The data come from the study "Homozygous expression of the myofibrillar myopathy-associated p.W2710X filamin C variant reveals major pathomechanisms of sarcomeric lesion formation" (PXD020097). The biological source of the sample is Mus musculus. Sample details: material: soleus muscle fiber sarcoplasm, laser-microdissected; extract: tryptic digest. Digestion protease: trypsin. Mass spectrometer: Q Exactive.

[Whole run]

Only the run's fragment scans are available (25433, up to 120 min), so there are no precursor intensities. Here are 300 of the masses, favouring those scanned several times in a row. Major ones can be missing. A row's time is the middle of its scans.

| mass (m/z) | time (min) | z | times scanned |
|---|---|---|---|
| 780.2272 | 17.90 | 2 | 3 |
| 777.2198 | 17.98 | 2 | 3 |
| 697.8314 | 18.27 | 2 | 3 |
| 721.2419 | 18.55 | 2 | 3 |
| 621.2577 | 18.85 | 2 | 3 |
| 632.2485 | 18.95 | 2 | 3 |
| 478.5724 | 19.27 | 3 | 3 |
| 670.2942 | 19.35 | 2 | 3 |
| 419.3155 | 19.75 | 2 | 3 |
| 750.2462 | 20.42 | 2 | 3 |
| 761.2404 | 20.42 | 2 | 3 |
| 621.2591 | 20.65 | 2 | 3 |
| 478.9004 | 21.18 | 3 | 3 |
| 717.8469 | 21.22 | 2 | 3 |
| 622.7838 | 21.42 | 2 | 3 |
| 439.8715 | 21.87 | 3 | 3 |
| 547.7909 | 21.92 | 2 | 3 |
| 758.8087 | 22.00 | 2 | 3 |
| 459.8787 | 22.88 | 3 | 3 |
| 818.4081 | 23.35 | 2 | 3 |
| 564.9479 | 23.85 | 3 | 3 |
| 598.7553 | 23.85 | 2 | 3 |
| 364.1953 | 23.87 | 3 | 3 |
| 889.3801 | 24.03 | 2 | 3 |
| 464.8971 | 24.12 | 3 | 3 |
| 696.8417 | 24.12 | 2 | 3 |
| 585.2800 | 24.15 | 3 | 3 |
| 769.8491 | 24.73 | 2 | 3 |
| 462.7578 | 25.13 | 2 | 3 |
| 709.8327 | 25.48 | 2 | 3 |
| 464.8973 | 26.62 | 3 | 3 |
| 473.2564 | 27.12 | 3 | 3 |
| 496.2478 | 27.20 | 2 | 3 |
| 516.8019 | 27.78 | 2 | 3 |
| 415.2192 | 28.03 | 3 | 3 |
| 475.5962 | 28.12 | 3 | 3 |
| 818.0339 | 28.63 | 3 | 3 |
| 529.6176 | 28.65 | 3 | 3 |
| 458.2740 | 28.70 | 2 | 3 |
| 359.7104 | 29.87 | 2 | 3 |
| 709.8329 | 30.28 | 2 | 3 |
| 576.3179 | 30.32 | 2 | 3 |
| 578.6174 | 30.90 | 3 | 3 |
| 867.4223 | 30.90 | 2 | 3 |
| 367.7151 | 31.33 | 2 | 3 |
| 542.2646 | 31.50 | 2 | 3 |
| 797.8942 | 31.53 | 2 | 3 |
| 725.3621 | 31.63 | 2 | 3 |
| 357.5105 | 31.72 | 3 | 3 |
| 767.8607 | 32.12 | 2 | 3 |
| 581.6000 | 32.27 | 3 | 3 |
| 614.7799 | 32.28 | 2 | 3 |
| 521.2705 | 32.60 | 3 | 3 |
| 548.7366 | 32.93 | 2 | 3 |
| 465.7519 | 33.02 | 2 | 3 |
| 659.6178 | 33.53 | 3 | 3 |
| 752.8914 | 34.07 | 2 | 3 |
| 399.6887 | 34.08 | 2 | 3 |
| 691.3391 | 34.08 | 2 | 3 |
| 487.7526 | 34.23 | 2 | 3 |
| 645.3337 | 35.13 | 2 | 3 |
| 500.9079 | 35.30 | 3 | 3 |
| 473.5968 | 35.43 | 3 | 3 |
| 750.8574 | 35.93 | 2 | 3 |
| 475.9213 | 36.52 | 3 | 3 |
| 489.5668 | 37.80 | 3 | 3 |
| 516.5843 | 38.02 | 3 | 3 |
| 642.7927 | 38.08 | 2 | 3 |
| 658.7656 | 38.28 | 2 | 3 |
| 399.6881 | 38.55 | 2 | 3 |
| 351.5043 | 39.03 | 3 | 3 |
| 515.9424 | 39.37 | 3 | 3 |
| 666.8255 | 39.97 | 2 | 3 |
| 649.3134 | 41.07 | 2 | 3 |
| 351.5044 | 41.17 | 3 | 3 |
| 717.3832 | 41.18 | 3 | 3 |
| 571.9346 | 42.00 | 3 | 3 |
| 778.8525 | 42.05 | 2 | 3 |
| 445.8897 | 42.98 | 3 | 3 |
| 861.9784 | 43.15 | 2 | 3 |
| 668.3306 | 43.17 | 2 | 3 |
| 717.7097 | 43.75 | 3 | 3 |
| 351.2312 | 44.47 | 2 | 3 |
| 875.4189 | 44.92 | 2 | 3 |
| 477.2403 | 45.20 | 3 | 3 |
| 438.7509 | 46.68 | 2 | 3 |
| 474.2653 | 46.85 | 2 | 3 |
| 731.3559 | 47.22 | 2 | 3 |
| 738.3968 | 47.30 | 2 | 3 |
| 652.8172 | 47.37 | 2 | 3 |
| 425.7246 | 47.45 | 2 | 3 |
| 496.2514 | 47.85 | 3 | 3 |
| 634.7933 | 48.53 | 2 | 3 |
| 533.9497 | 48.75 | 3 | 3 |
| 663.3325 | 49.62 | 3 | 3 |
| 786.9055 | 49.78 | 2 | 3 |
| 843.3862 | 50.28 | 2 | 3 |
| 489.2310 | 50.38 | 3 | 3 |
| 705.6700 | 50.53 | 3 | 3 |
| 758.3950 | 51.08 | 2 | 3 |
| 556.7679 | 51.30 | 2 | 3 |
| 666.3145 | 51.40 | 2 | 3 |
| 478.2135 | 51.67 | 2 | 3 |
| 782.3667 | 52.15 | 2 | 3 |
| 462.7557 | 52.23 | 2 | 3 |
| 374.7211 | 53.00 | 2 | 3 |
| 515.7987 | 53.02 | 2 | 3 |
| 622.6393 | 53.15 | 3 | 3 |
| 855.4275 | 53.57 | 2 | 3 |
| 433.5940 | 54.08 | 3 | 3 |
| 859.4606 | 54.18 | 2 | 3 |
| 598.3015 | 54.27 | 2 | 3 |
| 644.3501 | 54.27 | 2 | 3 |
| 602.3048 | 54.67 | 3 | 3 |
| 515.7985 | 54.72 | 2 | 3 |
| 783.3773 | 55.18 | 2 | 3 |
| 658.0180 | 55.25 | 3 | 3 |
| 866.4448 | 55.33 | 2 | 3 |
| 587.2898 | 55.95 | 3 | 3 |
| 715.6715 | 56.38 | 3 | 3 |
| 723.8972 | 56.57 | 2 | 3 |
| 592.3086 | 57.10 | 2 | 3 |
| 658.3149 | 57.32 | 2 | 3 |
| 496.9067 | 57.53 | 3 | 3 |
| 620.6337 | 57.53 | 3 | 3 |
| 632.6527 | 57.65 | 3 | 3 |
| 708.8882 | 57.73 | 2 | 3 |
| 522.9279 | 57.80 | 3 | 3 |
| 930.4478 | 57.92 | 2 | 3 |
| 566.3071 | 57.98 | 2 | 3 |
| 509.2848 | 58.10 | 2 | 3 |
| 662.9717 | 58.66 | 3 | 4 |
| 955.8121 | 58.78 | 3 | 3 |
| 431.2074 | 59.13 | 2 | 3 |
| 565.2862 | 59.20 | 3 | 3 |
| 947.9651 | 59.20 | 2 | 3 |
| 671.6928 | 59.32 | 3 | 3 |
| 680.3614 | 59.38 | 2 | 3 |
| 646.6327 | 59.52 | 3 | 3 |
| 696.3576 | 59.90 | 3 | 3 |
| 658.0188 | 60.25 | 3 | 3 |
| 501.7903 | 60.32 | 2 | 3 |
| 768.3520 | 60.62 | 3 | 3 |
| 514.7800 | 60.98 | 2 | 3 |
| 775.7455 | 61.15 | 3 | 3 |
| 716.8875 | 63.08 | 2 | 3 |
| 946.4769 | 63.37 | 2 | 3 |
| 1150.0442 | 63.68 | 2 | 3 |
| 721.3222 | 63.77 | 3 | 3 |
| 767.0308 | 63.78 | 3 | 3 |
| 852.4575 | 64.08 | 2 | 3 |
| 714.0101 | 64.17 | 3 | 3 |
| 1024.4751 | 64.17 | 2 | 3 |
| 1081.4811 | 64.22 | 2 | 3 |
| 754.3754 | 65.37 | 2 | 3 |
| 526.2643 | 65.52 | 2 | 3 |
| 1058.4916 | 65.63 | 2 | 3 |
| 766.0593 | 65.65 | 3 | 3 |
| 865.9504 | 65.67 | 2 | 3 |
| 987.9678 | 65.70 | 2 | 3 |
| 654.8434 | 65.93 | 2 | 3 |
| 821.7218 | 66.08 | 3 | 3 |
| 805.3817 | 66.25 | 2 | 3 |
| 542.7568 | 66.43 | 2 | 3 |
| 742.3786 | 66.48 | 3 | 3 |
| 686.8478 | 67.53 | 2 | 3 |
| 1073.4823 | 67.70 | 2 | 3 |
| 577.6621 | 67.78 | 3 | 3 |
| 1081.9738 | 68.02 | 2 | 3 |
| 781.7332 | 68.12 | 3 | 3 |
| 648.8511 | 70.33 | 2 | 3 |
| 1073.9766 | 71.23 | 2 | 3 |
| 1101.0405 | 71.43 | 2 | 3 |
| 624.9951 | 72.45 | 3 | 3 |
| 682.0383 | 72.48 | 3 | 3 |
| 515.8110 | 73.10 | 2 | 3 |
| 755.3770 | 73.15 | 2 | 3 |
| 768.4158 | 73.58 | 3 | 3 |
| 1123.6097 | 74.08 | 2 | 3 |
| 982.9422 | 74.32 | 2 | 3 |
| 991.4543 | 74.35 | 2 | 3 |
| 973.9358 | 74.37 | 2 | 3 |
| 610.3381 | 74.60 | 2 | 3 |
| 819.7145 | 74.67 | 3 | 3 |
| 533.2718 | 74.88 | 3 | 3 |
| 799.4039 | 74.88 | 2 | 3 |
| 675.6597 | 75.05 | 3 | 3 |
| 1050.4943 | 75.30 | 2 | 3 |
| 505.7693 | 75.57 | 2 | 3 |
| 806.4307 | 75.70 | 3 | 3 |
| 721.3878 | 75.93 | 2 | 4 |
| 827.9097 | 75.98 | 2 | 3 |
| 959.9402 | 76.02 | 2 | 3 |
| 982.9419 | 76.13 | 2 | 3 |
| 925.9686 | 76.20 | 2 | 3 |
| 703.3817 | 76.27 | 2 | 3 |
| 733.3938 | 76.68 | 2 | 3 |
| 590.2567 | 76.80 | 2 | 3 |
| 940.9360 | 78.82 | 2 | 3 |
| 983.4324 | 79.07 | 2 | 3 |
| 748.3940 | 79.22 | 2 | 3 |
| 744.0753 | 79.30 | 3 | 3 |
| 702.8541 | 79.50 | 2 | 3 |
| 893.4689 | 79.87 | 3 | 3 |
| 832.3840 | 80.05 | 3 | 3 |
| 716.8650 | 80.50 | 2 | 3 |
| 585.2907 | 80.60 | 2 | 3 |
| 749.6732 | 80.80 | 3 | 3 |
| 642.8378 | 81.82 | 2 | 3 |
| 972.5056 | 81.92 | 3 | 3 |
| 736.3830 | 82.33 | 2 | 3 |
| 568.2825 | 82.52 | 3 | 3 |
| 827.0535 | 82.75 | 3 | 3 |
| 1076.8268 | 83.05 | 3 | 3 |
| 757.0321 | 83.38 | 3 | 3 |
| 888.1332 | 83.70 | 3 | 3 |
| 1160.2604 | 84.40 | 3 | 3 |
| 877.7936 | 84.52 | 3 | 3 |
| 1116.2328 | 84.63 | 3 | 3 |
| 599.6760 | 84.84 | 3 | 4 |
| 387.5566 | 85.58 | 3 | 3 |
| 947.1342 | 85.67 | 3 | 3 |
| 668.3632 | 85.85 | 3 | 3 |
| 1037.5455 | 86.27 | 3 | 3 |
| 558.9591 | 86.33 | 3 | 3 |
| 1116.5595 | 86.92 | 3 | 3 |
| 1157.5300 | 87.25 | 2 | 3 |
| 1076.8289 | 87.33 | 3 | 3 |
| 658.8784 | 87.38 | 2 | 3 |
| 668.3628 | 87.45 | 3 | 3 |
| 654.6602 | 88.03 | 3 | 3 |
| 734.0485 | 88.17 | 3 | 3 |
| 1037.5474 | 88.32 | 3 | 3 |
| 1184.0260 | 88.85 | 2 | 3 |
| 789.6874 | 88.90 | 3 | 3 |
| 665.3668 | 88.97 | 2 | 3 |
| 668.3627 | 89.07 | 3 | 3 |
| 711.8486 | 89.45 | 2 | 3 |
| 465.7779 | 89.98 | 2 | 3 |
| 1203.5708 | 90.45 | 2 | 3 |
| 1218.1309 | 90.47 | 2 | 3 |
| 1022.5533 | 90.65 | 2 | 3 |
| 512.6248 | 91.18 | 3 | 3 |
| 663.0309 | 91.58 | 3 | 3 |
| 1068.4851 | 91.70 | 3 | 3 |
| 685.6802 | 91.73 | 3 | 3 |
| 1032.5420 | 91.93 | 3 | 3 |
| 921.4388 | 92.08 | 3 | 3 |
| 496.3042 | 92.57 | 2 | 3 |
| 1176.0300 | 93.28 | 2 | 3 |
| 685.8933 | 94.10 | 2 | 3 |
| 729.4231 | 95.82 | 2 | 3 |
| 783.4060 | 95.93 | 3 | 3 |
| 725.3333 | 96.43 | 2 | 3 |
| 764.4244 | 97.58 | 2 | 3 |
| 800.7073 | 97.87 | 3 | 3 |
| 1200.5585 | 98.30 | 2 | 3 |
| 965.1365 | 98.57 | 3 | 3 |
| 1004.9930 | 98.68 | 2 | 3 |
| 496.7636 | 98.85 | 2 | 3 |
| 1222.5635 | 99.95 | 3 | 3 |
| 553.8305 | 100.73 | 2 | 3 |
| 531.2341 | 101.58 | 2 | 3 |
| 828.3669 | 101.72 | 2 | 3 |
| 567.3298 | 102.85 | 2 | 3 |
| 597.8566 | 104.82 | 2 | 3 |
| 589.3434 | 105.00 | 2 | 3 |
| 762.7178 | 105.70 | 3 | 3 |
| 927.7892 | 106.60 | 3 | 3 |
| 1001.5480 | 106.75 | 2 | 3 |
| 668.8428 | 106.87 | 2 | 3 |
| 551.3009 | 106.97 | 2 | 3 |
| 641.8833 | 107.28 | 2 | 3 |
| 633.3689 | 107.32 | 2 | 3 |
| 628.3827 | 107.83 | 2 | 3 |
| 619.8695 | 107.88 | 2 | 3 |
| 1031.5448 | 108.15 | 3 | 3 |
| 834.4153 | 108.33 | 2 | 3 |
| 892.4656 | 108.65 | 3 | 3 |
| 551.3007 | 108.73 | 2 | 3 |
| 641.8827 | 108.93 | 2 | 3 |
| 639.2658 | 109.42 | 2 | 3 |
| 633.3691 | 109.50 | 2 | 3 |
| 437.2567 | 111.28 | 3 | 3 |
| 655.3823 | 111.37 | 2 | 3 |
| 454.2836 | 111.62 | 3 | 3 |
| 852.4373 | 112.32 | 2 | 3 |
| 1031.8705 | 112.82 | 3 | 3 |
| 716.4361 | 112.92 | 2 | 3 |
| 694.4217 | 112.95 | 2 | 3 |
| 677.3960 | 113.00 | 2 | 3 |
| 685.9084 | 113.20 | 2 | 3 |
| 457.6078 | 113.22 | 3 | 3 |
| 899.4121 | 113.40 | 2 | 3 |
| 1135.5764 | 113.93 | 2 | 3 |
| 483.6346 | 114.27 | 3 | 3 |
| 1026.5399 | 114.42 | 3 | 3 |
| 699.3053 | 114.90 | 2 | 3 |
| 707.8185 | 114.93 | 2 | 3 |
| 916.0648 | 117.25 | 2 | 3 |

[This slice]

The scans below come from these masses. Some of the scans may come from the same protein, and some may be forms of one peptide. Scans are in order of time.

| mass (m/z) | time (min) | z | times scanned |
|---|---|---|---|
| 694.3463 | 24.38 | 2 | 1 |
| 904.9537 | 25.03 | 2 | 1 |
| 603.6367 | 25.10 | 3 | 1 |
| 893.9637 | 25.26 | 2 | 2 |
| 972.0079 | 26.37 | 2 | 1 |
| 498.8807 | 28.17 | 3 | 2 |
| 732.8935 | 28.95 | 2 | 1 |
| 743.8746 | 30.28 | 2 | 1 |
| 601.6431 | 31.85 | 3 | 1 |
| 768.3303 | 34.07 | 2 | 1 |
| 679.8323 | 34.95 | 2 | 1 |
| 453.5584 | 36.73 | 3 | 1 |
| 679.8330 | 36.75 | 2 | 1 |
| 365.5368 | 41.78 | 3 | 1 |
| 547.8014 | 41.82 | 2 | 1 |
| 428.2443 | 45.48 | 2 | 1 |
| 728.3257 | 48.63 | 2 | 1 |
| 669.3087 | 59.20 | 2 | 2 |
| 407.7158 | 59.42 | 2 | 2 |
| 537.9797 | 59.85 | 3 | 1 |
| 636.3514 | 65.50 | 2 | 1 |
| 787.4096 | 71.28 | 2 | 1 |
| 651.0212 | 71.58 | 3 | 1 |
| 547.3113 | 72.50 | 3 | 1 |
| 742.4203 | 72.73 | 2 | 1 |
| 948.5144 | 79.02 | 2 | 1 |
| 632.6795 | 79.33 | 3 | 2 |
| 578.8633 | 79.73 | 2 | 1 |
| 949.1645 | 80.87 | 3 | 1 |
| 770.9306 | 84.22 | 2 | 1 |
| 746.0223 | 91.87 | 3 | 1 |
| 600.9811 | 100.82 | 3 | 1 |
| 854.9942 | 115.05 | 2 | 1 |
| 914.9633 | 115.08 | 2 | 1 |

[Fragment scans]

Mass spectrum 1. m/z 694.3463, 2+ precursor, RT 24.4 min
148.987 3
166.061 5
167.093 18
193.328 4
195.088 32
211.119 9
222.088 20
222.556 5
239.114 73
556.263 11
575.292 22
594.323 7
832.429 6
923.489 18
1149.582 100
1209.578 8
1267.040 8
Assignment: THPETLDK[+57.0215]FDK 20% / THPETLDKFD[+57.0215]K 15%
Same sequence; the site is what is uncertain.
Protein: Myoglobin (Mb, P04247), if the peptide is right
Matched peaks, assuming the first: y4 = 594.323, y7 = 923.489, y9 = 1149.582, y9^2 = 575.292, b2 = 239.114, a2 = 211.119, internal PETLD = 556.263

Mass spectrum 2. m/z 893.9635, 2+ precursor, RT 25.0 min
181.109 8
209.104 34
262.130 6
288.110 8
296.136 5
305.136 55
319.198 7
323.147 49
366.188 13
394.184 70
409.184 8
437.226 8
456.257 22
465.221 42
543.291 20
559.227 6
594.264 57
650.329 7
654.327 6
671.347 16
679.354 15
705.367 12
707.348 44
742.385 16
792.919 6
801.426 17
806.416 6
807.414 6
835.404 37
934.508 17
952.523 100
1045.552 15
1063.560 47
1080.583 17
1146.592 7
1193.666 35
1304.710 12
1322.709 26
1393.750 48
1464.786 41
Assignment: GQHAAEIQPLAQSHATK 99%
Protein: Myoglobin (Mb, P04247)
Matched peaks: y3 = 319.198, y4 = 456.257, y5 = 543.291, y6 = 671.347, y7 = 742.385, y9 = 952.523, y10 = 1080.583, y11 = 1193.666, y12 = 1322.709, y13 = 1393.750, y14 = 1464.786, y15^2 = 801.426, b3 = 323.147, b4 = 394.184, b5 = 465.221, b6 = 594.264, b7 = 707.348, b8 = 835.404, b10 = 1045.552, y6-NH3 = 654.327, y9-H2O = 934.508, y10-NH3 = 1063.560, y12-H2O = 1304.710, y15-NH3^2 = 792.919, b3-H2O = 305.136, a4 = 366.188, a5 = 437.226, a7 = 679.354, a8 = 807.414, internal HA-CO = 181.109, internal HA = 209.104, internal SHA = 296.136, internal HAAE = 409.184

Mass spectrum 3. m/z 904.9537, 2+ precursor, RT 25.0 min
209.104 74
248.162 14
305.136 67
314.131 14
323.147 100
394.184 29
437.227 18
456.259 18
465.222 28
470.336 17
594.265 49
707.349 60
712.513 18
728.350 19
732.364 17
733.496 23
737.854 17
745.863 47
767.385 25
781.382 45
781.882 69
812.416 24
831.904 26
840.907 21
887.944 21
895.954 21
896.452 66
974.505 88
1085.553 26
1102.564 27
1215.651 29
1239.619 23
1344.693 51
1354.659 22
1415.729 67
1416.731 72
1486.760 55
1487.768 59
Assignment: none found

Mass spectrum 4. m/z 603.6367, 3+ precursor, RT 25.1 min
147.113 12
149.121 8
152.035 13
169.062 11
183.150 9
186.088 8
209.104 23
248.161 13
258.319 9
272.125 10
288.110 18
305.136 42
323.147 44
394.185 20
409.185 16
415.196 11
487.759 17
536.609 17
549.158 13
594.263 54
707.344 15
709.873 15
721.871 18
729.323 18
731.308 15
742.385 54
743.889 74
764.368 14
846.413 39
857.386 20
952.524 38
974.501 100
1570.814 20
Assignment: no peptide assigned

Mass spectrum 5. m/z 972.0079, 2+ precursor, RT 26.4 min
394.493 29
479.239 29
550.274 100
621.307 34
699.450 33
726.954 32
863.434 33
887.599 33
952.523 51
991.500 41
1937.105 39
Assignment: K[+27.9949]GQHAAEIQPLAQSHATK 25% / [+27.9949]-KGQHAAEIQPLAQSHATK 10%
Same sequence; the site is what is uncertain.
Protein: Myoglobin (Mb, P04247), if the peptide is right
Matched peaks, assuming the first: y9 = 952.523, b4 = 479.239, b5 = 550.274, b6 = 621.307, b8 = 863.434, b9 = 991.500

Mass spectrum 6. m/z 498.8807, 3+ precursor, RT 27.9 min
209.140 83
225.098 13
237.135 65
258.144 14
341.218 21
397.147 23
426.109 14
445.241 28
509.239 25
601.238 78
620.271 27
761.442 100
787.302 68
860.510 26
Assignment: HSGDFGADAQGAM[+15.9949]SK 90%
Protein: Myoglobin (Mb, P04247)
Matched peaks: y5 = 509.239, b2 = 225.098, b4 = 397.147, b6 = 601.238, b8 = 787.302, y5-CH4SO = 445.241, y6-NH3 = 620.271

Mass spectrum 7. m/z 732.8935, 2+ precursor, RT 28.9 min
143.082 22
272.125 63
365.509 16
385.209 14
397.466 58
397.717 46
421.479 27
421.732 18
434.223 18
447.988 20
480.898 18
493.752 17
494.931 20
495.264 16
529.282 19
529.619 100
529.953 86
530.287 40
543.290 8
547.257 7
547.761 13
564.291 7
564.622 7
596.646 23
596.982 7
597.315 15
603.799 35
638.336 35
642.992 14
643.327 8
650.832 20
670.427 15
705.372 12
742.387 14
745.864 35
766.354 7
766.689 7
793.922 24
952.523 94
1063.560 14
Compared with scan 2, the neutral mass is about 322.14 Da lighter. Recurring here: scan 2's y5, y7 and y9. Moved by the same mass: scan 2's b5 to 143.082 (b2 here), b6 to 272.125 (b3 here), b7 to 385.209 (b4 here).
Assignment: AAEIQPLAQSHATK 85%
Protein: Myoglobin (Mb, P04247)
Matched peaks: y5 = 543.290, y7 = 742.387, y9 = 952.523, b2 = 143.082, b3 = 272.125, b4 = 385.209, y10-NH3 = 1063.560, b13-H2O^2 = 650.832

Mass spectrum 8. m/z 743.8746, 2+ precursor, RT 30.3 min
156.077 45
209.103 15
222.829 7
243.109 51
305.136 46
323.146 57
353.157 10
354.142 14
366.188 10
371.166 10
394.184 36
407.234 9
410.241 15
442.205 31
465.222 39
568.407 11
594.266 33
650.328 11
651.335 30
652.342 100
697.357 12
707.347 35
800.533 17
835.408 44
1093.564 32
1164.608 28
Compared with scan 2, the neutral mass is about 300.18 Da lighter. The peaks in common include that scan's b3, b4, b5, b6, b7 and b8. Moved by the same mass: scan 2's y4 to 156.077 (y1 here), y5 to 243.109 (y2 here), y6 to 371.166 (y3 here), y7 to 442.205 (y4 here), y9 to 652.342 (y6 here).
Assignment: GQHAAEIQPLAQSH 99%
Protein: Myoglobin (Mb, P04247)
Matched peaks: y1 = 156.077, y2 = 243.109, y3 = 371.166, y4 = 442.205, y6 = 652.342, y10 = 1093.564, y11 = 1164.608, y12^2 = 651.335, b3 = 323.146, b4 = 394.184, b5 = 465.222, b6 = 594.266, b7 = 707.347, b8 = 835.408, y3-H2O = 353.157, y3-NH3 = 354.142, b3-H2O = 305.136, a4 = 366.188, internal HA = 209.103, internal QPLA = 410.241

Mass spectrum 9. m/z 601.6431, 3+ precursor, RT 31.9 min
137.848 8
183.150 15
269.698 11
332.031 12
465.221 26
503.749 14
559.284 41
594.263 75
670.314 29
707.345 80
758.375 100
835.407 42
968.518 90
Assignment: GQHAAEIQPLAQSH[+15.9949]ATK 35%
Protein: Myoglobin (Mb, P04247), if the peptide is right
Matched peaks: y5 = 559.284, y7 = 758.375, y9 = 968.518, b5 = 465.221, b6 = 594.263, b7 = 707.345, b8 = 835.407, y6-NH3 = 670.314

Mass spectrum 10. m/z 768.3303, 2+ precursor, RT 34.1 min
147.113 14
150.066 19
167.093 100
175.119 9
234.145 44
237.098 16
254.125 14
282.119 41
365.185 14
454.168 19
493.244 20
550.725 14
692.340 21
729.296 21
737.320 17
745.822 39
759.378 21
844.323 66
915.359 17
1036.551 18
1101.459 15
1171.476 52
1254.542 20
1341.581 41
Assignment: H[+57.0215]SGDFGADAQGAMSK 75% / [+57.0215]-HSGDFGADAQGAMSK 15%
Same sequence; the site is what is uncertain.
Protein: Myoglobin (Mb, P04247)
Matched peaks, assuming the first: y1 = 147.113, y2 = 234.145, y3 = 365.185, y5 = 493.244, y7 = 692.340, y13 = 1254.542, y14 = 1341.581, b2 = 282.119, b4 = 454.168, b7 = 729.296, b8 = 844.323, b9 = 915.359, b11^2 = 550.725, b12 = 1171.476, a1 = 167.093, a2 = 254.125

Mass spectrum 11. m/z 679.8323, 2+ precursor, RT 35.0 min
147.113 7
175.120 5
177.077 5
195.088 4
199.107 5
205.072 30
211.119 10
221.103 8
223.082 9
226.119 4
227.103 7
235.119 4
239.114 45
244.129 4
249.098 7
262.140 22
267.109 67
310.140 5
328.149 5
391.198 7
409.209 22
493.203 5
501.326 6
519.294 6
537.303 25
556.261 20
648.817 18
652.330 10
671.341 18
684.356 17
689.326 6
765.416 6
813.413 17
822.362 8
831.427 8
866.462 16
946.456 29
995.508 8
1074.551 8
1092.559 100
Assignment: [+27.9949]-THPETLDKFDK 85% / T[+27.9949]HPETLDKFDK 5%
Same sequence; the site is what is uncertain.
Protein: Myoglobin (Mb, P04247)
Matched peaks, assuming the first: y1 = 147.113, y2 = 262.140, y3 = 409.209, y4 = 537.303, y5 = 652.330, y6 = 765.416, y7 = 866.462, y8 = 995.508, y9 = 1092.559, b2 = 267.109, b4 = 493.203, b7 = 822.362, y2-H2O = 244.129, y3-H2O = 391.198, y4-H2O = 519.294, y9-H2O = 1074.551, b2-H2O = 249.098, b6-H2O = 689.326, a2 = 239.114, internal PE-CO = 199.107, internal PE = 227.103, internal HP = 235.119, internal PET-H2O = 310.140, internal PET = 328.149, internal PETLD = 556.261, internal PETLDK = 684.356

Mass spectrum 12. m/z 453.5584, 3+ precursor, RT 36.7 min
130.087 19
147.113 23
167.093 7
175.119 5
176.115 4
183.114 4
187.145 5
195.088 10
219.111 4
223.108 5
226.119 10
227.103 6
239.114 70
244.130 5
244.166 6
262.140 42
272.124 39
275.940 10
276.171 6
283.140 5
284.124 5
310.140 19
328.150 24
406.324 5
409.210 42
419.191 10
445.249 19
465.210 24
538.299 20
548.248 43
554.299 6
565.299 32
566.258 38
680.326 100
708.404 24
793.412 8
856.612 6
Same neutral mass as scan 11, in a different charge state, but 2 min later. A modification may sit on another residue here, which would move the fragments between the two sites. Recurring here: scan 11's y1, y2 and y3.
Assignment: THPETLDK[+27.9949]FDK 90%
Protein: Myoglobin (Mb, P04247)
Matched peaks: y1 = 147.113, y2 = 262.140, y3 = 409.210, y4 = 565.299, y5 = 680.326, y6 = 793.412, b2 = 239.114, b4 = 465.210, b5 = 566.258, y1-NH3 = 130.087, y2-H2O = 244.130, b5-H2O = 548.248, internal PE = 227.103, internal DK[+27.9949] = 272.124, internal PET-H2O = 310.140, internal PET = 328.150, internal DK[+27.9949]F = 419.191

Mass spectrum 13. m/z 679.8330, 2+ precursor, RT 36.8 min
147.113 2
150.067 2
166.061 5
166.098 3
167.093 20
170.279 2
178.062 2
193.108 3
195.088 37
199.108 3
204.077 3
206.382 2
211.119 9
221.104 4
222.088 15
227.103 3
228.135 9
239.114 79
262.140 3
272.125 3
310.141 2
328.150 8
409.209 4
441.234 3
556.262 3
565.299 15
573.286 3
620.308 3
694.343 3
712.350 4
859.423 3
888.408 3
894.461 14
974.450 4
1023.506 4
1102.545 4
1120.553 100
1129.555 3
Same precursor as scan 11, but 2 min later. A modification may sit on another residue here, which would move the fragments between the two sites. The peaks in common include scan 11's y1, y2 and y3.
Assignment: THPETLDK[+27.9949]FDK 90%
Protein: Myoglobin (Mb, P04247)
Matched peaks: y1 = 147.113, y2 = 262.140, y3 = 409.209, y4 = 565.299, y7 = 894.461, y8 = 1023.506, y9 = 1120.553, b2 = 239.114, y9-H2O = 1102.545, y10-H2O^2 = 620.308, b2-H2O = 221.104, a2 = 211.119, internal PE-CO = 199.108, internal PE = 227.103, internal DK[+27.9949] = 272.125, internal PET-H2O = 310.141, internal PET = 328.150, internal PETL = 441.234, internal PETLD = 556.262, internal PETLDK[+27.9949] = 712.350

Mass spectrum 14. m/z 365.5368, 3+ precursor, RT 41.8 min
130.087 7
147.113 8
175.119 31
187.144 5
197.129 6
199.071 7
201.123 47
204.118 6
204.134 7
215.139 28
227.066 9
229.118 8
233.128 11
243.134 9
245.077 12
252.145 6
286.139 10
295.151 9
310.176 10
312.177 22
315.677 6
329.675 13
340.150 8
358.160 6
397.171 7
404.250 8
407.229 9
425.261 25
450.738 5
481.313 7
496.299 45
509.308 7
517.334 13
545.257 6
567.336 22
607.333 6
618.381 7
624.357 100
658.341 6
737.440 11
Assignment: LEDLGAALHR 99%
Protein: Inactive ADP-ribosyltransferase ARH2 (Adprhl1, Q8BGK2)
Matched peaks: y1 = 175.119, y2 = 312.177, y3 = 425.261, y4 = 496.299, y5 = 567.336, y6 = 624.357, y7 = 737.440, b2 = 243.134, b3 = 358.160, y2-NH3 = 295.151, y6-NH3 = 607.333, b3-H2O = 340.150, a2 = 215.139, internal DL-CO = 201.123, internal ED-H2O = 227.066, internal DL = 229.118, internal ED = 245.077, internal DLG = 286.139

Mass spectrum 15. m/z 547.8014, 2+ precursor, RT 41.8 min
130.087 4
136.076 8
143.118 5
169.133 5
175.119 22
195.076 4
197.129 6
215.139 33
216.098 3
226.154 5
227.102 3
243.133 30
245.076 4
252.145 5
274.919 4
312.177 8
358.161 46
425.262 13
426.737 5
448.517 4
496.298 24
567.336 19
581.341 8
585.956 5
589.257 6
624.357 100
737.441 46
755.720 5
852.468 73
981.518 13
The same neutral mass as scan 14, in a different charge state and at about the same time. The peaks in common include that scan's b3, y1, y2, y3, y4, y5, y6 and y7.
Assignment: LEDLGAALHR 99%
Protein: Inactive ADP-ribosyltransferase ARH2 (Adprhl1, Q8BGK2)
Matched peaks: y1 = 175.119, y2 = 312.177, y3 = 425.262, y4 = 496.298, y5 = 567.336, y6 = 624.357, y7 = 737.441, y8 = 852.468, y8^2 = 426.737, y9 = 981.518, b2 = 243.133, b3 = 358.161, a2 = 215.139, internal ED = 245.076

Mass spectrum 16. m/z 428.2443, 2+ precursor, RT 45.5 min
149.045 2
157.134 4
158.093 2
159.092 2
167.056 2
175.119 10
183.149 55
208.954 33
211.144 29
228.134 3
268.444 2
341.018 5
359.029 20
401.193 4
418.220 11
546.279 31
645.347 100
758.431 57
Assignment: PLVQWGR 99%
Protein: Inactive ADP-ribosyltransferase ARH2 (Adprhl1, Q8BGK2)
Matched peaks: y1 = 175.119, y3 = 418.220, y4 = 546.279, y5 = 645.347, y6 = 758.431, b2 = 211.144, y1-NH3 = 158.093, y3-NH3 = 401.193, a2 = 183.149, internal VQ = 228.134, imm W = 159.092

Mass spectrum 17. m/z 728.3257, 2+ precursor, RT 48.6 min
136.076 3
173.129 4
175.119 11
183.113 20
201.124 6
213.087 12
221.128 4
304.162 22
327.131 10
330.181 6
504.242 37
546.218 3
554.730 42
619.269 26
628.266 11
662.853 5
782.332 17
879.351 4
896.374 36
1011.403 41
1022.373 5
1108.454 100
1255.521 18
Assignment: VTFPDNYDAEER 99%
Protein: Inactive ADP-ribosyltransferase ARH2 (Adprhl1, Q8BGK2)
Matched peaks: y1 = 175.119, y2 = 304.162, y4 = 504.242, y5 = 619.269, y6 = 782.332, y7 = 896.374, y8 = 1011.403, y9 = 1108.454, y9^2 = 554.730, y10 = 1255.521, y10^2 = 628.266, b2 = 201.124, y7-NH3 = 879.351, y9-NH3^2 = 546.218, b2-H2O = 183.113, b3-H2O = 330.181, a2 = 173.129, internal PD = 213.087, internal PDN = 327.131, imm Y = 136.076

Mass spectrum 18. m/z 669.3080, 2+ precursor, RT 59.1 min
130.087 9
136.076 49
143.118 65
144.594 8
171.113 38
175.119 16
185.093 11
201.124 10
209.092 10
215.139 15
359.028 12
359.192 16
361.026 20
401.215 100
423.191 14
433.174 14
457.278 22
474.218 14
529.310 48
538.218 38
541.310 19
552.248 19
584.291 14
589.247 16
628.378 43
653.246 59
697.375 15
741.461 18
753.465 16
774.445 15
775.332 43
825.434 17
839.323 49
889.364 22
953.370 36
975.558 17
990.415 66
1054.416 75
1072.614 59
Assignment: not identified

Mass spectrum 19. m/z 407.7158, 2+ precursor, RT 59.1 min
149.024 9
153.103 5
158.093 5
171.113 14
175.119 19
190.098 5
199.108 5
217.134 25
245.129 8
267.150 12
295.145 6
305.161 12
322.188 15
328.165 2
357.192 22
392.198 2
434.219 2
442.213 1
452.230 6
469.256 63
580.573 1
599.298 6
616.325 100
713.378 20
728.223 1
Assignment: no confident match

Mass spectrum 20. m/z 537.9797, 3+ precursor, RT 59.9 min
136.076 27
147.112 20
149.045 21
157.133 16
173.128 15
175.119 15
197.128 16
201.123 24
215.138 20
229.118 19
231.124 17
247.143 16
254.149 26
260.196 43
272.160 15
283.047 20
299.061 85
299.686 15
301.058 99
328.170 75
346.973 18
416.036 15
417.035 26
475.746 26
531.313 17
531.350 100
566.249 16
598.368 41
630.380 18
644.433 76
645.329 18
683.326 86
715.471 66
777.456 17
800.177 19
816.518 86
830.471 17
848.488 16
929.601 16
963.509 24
Assignment: KHGC[+57.0215]TVLTALGTILK 99%
Protein: Myoglobin (Mb, P04247)
Matched peaks: y1 = 147.112, y2 = 260.196, y5 = 531.350, y6 = 644.433, y7 = 715.471, y8 = 816.518, y9 = 929.601, b6 = 683.326, b5-H2O = 566.249, b9-H2O^2 = 475.746, internal TV-CO = 173.128, internal LT-H2O = 197.128, internal TV = 201.123, internal LT = 215.138, internal LGT-H2O = 254.149, internal LGT = 272.160

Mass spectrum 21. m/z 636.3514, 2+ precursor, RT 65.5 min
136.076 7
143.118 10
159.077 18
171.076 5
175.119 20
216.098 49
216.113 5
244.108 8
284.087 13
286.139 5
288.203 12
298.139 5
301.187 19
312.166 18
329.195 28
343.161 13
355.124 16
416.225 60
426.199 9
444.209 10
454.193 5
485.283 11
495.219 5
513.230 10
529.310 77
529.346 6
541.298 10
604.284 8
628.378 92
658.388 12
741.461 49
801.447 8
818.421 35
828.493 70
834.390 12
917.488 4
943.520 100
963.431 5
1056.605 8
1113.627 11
Assignment: TGGLDSLVLSPGR 99%
Protein: Inactive ADP-ribosyltransferase ARH2 (Adprhl1, Q8BGK2)
Matched peaks: y1 = 175.119, y3 = 329.195, y4 = 416.225, y5 = 529.310, y6 = 628.378, y7 = 741.461, y8 = 828.493, y10 = 1056.605, y11 = 1113.627, b2 = 159.077, b3 = 216.098, b5 = 444.209, y3-NH3 = 312.166, b5-H2O = 426.199, b6-H2O = 513.230, internal GLD = 286.139, internal GGLD = 343.161

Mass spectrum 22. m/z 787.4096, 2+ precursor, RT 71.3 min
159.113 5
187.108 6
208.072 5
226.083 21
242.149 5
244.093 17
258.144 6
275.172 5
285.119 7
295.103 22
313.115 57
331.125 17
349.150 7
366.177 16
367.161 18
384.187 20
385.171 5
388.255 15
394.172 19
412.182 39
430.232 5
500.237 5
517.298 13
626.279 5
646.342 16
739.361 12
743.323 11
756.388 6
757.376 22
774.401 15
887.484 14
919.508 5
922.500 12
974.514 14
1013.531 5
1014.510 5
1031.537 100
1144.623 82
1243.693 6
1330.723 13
Assignment: ENSVLGSIQEELQK 99%
Protein: Inactive ADP-ribosyltransferase ARH2 (Adprhl1, Q8BGK2)
Matched peaks: y2 = 275.172, y3 = 388.255, y4 = 517.298, y5 = 646.342, y6 = 774.401, y7 = 887.484, y8 = 974.514, y9 = 1031.537, y10 = 1144.623, y11 = 1243.693, y12 = 1330.723, b2 = 244.093, b3 = 331.125, y2-NH3 = 258.144, y6-H2O = 756.388, y6-NH3 = 757.376, y9-H2O = 1013.531, y9-NH3 = 1014.510, b2-H2O = 226.083, b3-H2O = 313.115, b4-H2O = 412.182, internal SV-CO = 159.113, internal SV = 187.108, internal IQ = 242.149, internal IQEE = 500.237

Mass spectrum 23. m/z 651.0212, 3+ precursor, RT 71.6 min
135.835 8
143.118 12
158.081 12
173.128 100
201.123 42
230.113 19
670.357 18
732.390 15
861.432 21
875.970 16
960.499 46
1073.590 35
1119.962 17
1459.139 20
Assignment: TVAVLEHQLVEVEETVR 90%
Protein: Tripartite motif-containing protein 72 (Trim72, Q1XH17)
Matched peaks: y6 = 732.390, y7 = 861.432, y8 = 960.499, y9 = 1073.590, y15^2 = 875.970, b2 = 201.123, a2 = 173.128

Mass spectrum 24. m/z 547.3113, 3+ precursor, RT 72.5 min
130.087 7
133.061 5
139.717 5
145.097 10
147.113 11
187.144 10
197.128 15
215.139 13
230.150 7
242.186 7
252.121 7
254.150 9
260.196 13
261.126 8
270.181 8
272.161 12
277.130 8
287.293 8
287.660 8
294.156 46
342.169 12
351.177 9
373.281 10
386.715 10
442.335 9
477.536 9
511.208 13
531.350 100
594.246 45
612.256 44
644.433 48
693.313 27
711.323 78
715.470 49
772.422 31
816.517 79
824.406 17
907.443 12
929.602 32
Relative to scan 20, the neutral mass is about 27.99 Da heavier. The peaks in common include scan 20's y1, y2, y5, y6, y7, y8 and y9. Moved by the same mass: that scan's b6 to 711.323.
Assignment: K[+27.9949]HGC[+57.0215]TVLTALGTILK 75% / [+27.9949]-KHGC[+57.0215]TVLTALGTILK 10%
Same sequence; the site is what is uncertain.
Protein: Myoglobin (Mb, P04247)
Matched peaks, assuming the first: y1 = 147.113, y2 = 260.196, y3 = 373.281, y3^2 = 187.144, y5 = 531.350, y6 = 644.433, y7 = 715.470, y8 = 816.517, y9 = 929.602, b2 = 294.156, b3 = 351.177, b4 = 511.208, b5 = 612.256, b6 = 711.323, b7 = 824.406, y1-NH3 = 130.087, y2-H2O = 242.186, b2-NH3 = 277.130, b5-H2O = 594.246, b6-H2O = 693.313, b8-H2O = 907.443, internal LT-H2O = 197.128, internal LT = 215.139, internal LGT-H2O = 254.150, internal LGT = 272.161

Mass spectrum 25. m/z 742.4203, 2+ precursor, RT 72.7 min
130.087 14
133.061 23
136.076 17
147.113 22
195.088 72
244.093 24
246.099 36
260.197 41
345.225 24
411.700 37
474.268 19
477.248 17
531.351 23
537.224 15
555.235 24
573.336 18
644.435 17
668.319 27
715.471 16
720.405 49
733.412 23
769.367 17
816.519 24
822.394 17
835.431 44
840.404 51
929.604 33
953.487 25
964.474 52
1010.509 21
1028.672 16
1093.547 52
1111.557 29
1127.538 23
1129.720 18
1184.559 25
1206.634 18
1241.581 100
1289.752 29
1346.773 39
Compared with scan 20, the neutral mass is about 128.09 Da lighter. The peaks in common include that scan's y1, y2, y5, y6, y7, y8 and y9. Shifted by that mass: scan 20's b6 to 555.235 (b5 here).
Assignment: HGC[+57.0215]TVLTALGTILK 99%
Protein: Myoglobin (Mb, P04247)
Matched peaks: y1 = 147.113, y2 = 260.197, y5 = 531.351, y6 = 644.435, y7 = 715.471, y8 = 816.519, y9 = 929.604, y10 = 1028.672, y11 = 1129.720, y12 = 1289.752, y13 = 1346.773, b2 = 195.088, b5 = 555.235, b6 = 668.319, b7 = 769.367, b8 = 840.404, b9 = 953.487, b9^2 = 477.248, b10 = 1010.509, b11 = 1111.557, y1-NH3 = 130.087, b5-H2O = 537.224, b8-H2O = 822.394, b8-H2O^2 = 411.700, b11-H2O = 1093.547, b12-H2O = 1206.634, p-H2O^2 = 733.412
Likely also present: DQGGYEDFVEGLR, 2+, precursor 742.84. Ions: b2 = 244.093, y3 = 345.225, y4 = 474.268, y5 = 573.336, y6 = 720.405, y7 = 835.431, y8 = 964.474, y9 = 1127.538, y10 = 1184.559, y11 = 1241.581

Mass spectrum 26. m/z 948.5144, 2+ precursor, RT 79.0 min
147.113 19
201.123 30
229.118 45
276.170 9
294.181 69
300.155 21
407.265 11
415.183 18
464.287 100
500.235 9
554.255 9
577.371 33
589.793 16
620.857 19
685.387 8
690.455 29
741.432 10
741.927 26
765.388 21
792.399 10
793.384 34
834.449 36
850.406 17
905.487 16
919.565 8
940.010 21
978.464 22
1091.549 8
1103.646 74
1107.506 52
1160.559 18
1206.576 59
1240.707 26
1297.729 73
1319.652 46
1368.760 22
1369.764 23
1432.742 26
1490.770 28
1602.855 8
Assignment: VEADLAGHGQEVLIGLFK 99%
Protein: Myoglobin (Mb, P04247)
Matched peaks: y1 = 147.113, y2 = 294.181, y3 = 407.265, y4 = 464.287, y5 = 577.371, y6 = 690.455, y10 = 1103.646, y11 = 1240.707, y11^2 = 620.857, y12 = 1297.729, y13 = 1368.760, y14^2 = 741.432, b2 = 229.118, b3 = 300.155, b4 = 415.183, b8 = 793.384, b9 = 850.406, b10 = 978.464, b11 = 1107.506, b11^2 = 554.255, b12 = 1206.576, b13 = 1319.652, b14 = 1432.742, b16 = 1602.855, y2-H2O = 276.170, a2 = 201.123, a8 = 765.388, p-NH3^2 = 940.010, y13 iso1 = 1369.764

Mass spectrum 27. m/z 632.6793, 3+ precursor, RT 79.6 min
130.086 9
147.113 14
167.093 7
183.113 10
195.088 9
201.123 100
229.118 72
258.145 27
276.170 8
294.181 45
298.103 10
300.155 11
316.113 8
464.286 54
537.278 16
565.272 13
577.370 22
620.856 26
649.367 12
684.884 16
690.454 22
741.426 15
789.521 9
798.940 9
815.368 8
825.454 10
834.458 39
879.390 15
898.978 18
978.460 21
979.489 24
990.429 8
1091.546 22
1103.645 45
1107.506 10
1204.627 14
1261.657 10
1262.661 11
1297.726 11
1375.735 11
Same neutral mass as scan 26, at another charge. Recurring here: that scan's y2, y4, y5, y6, y10, y11^2, y12 and y14^2.
Assignment: VEADLAGHGQEVLIGLFK 99%
Protein: Myoglobin (Mb, P04247)
Matched peaks: y1 = 147.113, y2 = 294.181, y4 = 464.286, y5 = 577.370, y6 = 690.454, y7 = 789.521, y10 = 1103.645, y11^2 = 620.856, y12 = 1297.726, y12^2 = 649.367, y13^2 = 684.884, y14^2 = 741.426, y15^2 = 798.940, y16^2 = 834.458, y17^2 = 898.978, b2 = 229.118, b3 = 300.155, b10 = 978.460, b11 = 1107.506, y1-NH3 = 130.086, y2-H2O = 276.170, y16-H2O^2 = 825.454, a2 = 201.123, internal GH-CO = 167.093, internal GH = 195.088, internal EAD-H2O = 298.103, internal EAD = 316.113

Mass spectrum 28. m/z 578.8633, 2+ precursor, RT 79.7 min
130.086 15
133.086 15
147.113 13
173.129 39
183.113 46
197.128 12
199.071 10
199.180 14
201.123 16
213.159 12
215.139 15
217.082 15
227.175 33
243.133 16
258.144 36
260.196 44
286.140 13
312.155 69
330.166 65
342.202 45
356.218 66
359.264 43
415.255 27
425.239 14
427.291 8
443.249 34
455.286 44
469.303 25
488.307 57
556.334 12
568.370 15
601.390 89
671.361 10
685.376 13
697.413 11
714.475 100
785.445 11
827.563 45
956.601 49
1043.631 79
Assignment: ISEIIIEVLK 99%
Protein: Myoglobin (Mb, P04247)
Matched peaks: y1 = 147.113, y2 = 260.196, y3 = 359.264, y4 = 488.307, y5 = 601.390, y6 = 714.475, y7 = 827.563, y8 = 956.601, y9 = 1043.631, b2 = 201.123, b3 = 330.166, b4 = 443.249, b5 = 556.334, y1-NH3 = 130.086, b2-H2O = 183.113, b3-H2O = 312.155, b4-H2O = 425.239, a2 = 173.129, a4 = 415.255, internal SE-H2O = 199.071, internal II-CO = 199.180, internal VL = 213.159, internal EI-CO = 215.139, internal SE = 217.082, internal II = 227.175, internal EI = 243.133, internal IEV = 342.202, internal EII = 356.218, internal IIEV = 455.286, internal EIII = 469.303

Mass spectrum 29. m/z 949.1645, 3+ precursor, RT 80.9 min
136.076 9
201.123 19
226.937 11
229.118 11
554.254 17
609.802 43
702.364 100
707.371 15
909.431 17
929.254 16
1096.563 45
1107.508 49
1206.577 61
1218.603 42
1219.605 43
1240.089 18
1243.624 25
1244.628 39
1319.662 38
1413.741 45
Assignment: VEADLAGHGQEVLIGLFK[+27.9949]THPETLDK 35% / VEADLAGHGQEVLIGLFKT[+27.9949]HPETLDK 5%
Same sequence; the site is what is uncertain.
Protein: Myoglobin (Mb, P04247), if the peptide is right
Matched peaks, assuming the first: y6 = 702.364, y9 = 1096.563, y10 = 1243.624, y12 = 1413.741, y12^2 = 707.371, b2 = 229.118, b11 = 1107.508, b11^2 = 554.254, b12 = 1206.577, b13 = 1319.662, a2 = 201.123

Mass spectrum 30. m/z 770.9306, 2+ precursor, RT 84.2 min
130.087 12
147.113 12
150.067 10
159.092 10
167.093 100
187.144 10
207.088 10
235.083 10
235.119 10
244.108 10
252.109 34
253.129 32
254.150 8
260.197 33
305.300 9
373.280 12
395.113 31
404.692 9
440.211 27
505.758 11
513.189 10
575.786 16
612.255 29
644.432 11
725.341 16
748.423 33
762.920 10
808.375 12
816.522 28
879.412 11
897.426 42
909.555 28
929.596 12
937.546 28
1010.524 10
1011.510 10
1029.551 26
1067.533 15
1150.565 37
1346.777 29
Assignment: [+57.0215]-HGC[+57.0215]TVLTALGTILK 50% / H[+57.0215]GC[+57.0215]TVLTALGTILK 40%
Same sequence; the site is what is uncertain.
Protein: Myoglobin (Mb, P04247)
Matched peaks, assuming the first: y1 = 147.113, y2 = 260.197, y3 = 373.280, y6 = 644.432, y8 = 816.522, y9 = 929.596, y13 = 1346.777, b2 = 252.109, b4 = 513.189, b5 = 612.255, b6 = 725.341, b8 = 897.426, b9^2 = 505.758, b10 = 1067.533, y1-NH3 = 130.087, b7-H2O = 808.375, b7-H2O^2 = 404.692, b8-H2O = 879.412, b8-H2O^2 = 440.211, b11-H2O = 1150.565, b11-H2O^2 = 575.786, a1 = 167.093

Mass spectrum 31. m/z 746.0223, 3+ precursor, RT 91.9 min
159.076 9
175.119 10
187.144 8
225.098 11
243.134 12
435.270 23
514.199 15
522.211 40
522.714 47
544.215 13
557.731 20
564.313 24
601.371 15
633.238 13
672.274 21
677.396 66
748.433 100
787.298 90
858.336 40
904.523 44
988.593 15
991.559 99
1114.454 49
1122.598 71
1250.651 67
Compared with scan 6, this peptide measures about 741.42 Da heavier. Recurring here: that scan's b2 and b8. Moved by the same mass: scan 6's y5 to 1250.651 (y11 here).
Assignment: HSGDFGADAQGAMSK[+27.9949]ALELFR 90%
Protein: Myoglobin (Mb, P04247)
Matched peaks: y1 = 175.119, y3 = 435.270, y4 = 564.313, y5 = 677.396, y6 = 748.433, y7 = 904.523, y8 = 991.559, y9 = 1122.598, y11 = 1250.651, b2 = 225.098, b5 = 544.215, b7 = 672.274, b8 = 787.298, b9 = 858.336, b11^2 = 522.211, b12 = 1114.454, b12^2 = 557.731, internal LE = 243.134, b11^2 iso1 = 522.714

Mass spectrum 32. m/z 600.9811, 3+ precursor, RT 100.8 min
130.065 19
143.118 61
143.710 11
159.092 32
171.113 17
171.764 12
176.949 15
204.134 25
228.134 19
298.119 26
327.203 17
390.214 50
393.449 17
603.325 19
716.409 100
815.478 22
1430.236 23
Assignment: GLSDGEWQLVLNVWGK 90%
Protein: Myoglobin (Mb, P04247)
Matched peaks: y2 = 204.134, y3 = 390.214, y5 = 603.325, y6 = 716.409, y7 = 815.478, b2 = 171.113, a2 = 143.118, internal LN = 228.134, internal VLN = 327.203, imm W = 159.092

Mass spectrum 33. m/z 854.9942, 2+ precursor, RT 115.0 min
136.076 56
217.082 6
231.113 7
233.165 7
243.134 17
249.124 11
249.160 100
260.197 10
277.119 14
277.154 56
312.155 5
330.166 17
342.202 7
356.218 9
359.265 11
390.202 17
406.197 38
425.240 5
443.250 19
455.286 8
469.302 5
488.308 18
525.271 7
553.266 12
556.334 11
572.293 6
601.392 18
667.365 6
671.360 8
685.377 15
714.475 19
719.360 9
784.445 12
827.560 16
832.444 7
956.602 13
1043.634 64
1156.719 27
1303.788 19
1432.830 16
Against scan 28, this peptide measures about 552.26 Da heavier. The peaks in common include scan 28's y2, y3, y4, y5, y6, y7, y8 and y9.
Assignment: YLEFISEIIIEVLK 99%
Protein: Myoglobin (Mb, P04247)
Matched peaks: y2 = 260.197, y3 = 359.265, y4 = 488.308, y5 = 601.392, y6 = 714.475, y7 = 827.560, y8 = 956.602, y9 = 1043.634, y10 = 1156.719, y11 = 1303.788, y12 = 1432.830, b2 = 277.154, b3 = 406.197, b4 = 553.266, a2 = 249.160, a4 = 525.271, internal SE = 217.082, internal LE = 243.134, internal EF-CO = 249.124, internal EF = 277.119, internal ISE-H2O = 312.155, internal ISE = 330.166, internal IEV = 342.202, internal EII = 356.218, internal LEF = 390.202, internal ISEI = 443.250, internal IIEV = 455.286, internal EIII = 469.302, imm Y = 136.076

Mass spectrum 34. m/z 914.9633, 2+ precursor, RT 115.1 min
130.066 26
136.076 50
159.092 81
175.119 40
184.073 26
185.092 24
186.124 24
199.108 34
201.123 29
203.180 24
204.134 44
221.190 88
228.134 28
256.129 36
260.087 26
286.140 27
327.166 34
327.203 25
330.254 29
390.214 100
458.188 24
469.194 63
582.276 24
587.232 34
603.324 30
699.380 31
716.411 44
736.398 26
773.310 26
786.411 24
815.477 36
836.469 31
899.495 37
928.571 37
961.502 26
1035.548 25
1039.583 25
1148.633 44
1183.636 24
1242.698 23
Relative to scan 32, the neutral mass is about 27.99 Da heavier. The peaks in common include scan 32's y2, y3, y5, y6 and y7. Moved by the same mass: scan 32's b2 to 199.108.
Assignment: [+27.9949]-GLSDGEWQLVLNVWGK 90%
Protein: Myoglobin (Mb, P04247)
Matched peaks: y2 = 204.134, y3 = 390.214, y5 = 603.324, y6 = 716.411, y7 = 815.477, y10 = 1242.698, b2 = 199.108, b3 = 286.140, b5 = 458.188, b6 = 587.232, b7 = 773.310, y2-H2O = 186.124, y6-NH3 = 699.380, internal LS = 201.123, internal LN = 228.134, internal SDG = 260.087, internal VLN = 327.203, imm W = 159.092

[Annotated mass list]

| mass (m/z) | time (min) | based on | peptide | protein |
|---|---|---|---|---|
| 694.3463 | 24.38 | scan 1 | THPETLDK[+57.0215]FDK (only a guess) | Mb, if the peptide is right |
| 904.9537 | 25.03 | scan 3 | unknown | - |
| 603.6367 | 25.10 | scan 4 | unknown | - |
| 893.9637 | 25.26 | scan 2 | GQHAAEIQPLAQSHATK | Mb |
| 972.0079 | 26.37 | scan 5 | K[+27.9949]GQHAAEIQPLAQSHATK (only a guess) | Mb, if the peptide is right |
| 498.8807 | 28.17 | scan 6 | HSGDFGADAQGAM[+15.9949]SK | Mb |
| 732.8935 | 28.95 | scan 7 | AAEIQPLAQSHATK | Mb |
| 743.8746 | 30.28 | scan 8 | GQHAAEIQPLAQSH | Mb |
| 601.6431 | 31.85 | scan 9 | GQHAAEIQPLAQSH[+15.9949]ATK (only a guess) | Mb, if the peptide is right |
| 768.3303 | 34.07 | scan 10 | H[+57.0215]SGDFGADAQGAMSK (site uncertain) | Mb |
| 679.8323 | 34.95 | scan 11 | [+27.9949]-THPETLDKFDK (site uncertain) | Mb |
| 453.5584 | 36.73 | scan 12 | THPETLDK[+27.9949]FDK | Mb |
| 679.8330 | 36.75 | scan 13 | THPETLDK[+27.9949]FDK | Mb |
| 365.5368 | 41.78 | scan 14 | LEDLGAALHR | Adprhl1 |
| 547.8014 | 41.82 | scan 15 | LEDLGAALHR | Adprhl1 |
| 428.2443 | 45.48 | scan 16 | PLVQWGR | Adprhl1 |
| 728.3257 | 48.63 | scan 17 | VTFPDNYDAEER | Adprhl1 |
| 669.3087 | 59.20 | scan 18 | unknown | - |
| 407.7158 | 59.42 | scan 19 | unknown | - |
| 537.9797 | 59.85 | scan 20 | KHGC[+57.0215]TVLTALGTILK | Mb |
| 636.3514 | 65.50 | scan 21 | TGGLDSLVLSPGR | Adprhl1 |
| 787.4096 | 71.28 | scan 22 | ENSVLGSIQEELQK | Adprhl1 |
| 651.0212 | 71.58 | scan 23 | TVAVLEHQLVEVEETVR | Trim72 |
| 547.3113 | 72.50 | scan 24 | K[+27.9949]HGC[+57.0215]TVLTALGTILK (site uncertain) | Mb |
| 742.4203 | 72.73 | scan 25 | HGC[+57.0215]TVLTALGTILK | Mb |
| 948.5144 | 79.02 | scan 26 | VEADLAGHGQEVLIGLFK | Mb |
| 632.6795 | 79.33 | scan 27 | VEADLAGHGQEVLIGLFK | Mb |
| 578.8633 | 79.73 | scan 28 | ISEIIIEVLK | Mb |
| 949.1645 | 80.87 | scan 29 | VEADLAGHGQEVLIGLFK[+27.9949]THPETLDK (only a guess) | Mb, if the peptide is right |
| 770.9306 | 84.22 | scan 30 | [+57.0215]-HGC[+57.0215]TVLTALGTILK (site uncertain) | Mb |
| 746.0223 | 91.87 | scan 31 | HSGDFGADAQGAMSK[+27.9949]ALELFR | Mb |
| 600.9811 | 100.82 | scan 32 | GLSDGEWQLVLNVWGK | Mb |
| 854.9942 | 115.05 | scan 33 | YLEFISEIIIEVLK | Mb |
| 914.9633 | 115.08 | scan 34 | [+27.9949]-GLSDGEWQLVLNVWGK | Mb |

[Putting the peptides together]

- Scans 2, 6, 7, 8, 10, 11, 12, 13, 20, 24, 25, 26, 27, 28, 30, 31, 32, 33 and 34: 12 peptides of Myoglobin (Mb, P04247). These scans cover residues 2-46, 64-78, 81-97, 104-117 and 120-140 of its 154 residues. Scans 1, 5, 9 and 29 may belong here too.
- Scans 14, 15, 16, 17, 21 and 22: 5 peptides of Inactive ADP-ribosyltransferase ARH2 (Adprhl1, Q8BGK2). These scans cover residues 25-51, 187-193, 244-255 and 338-347 of its 353 residues.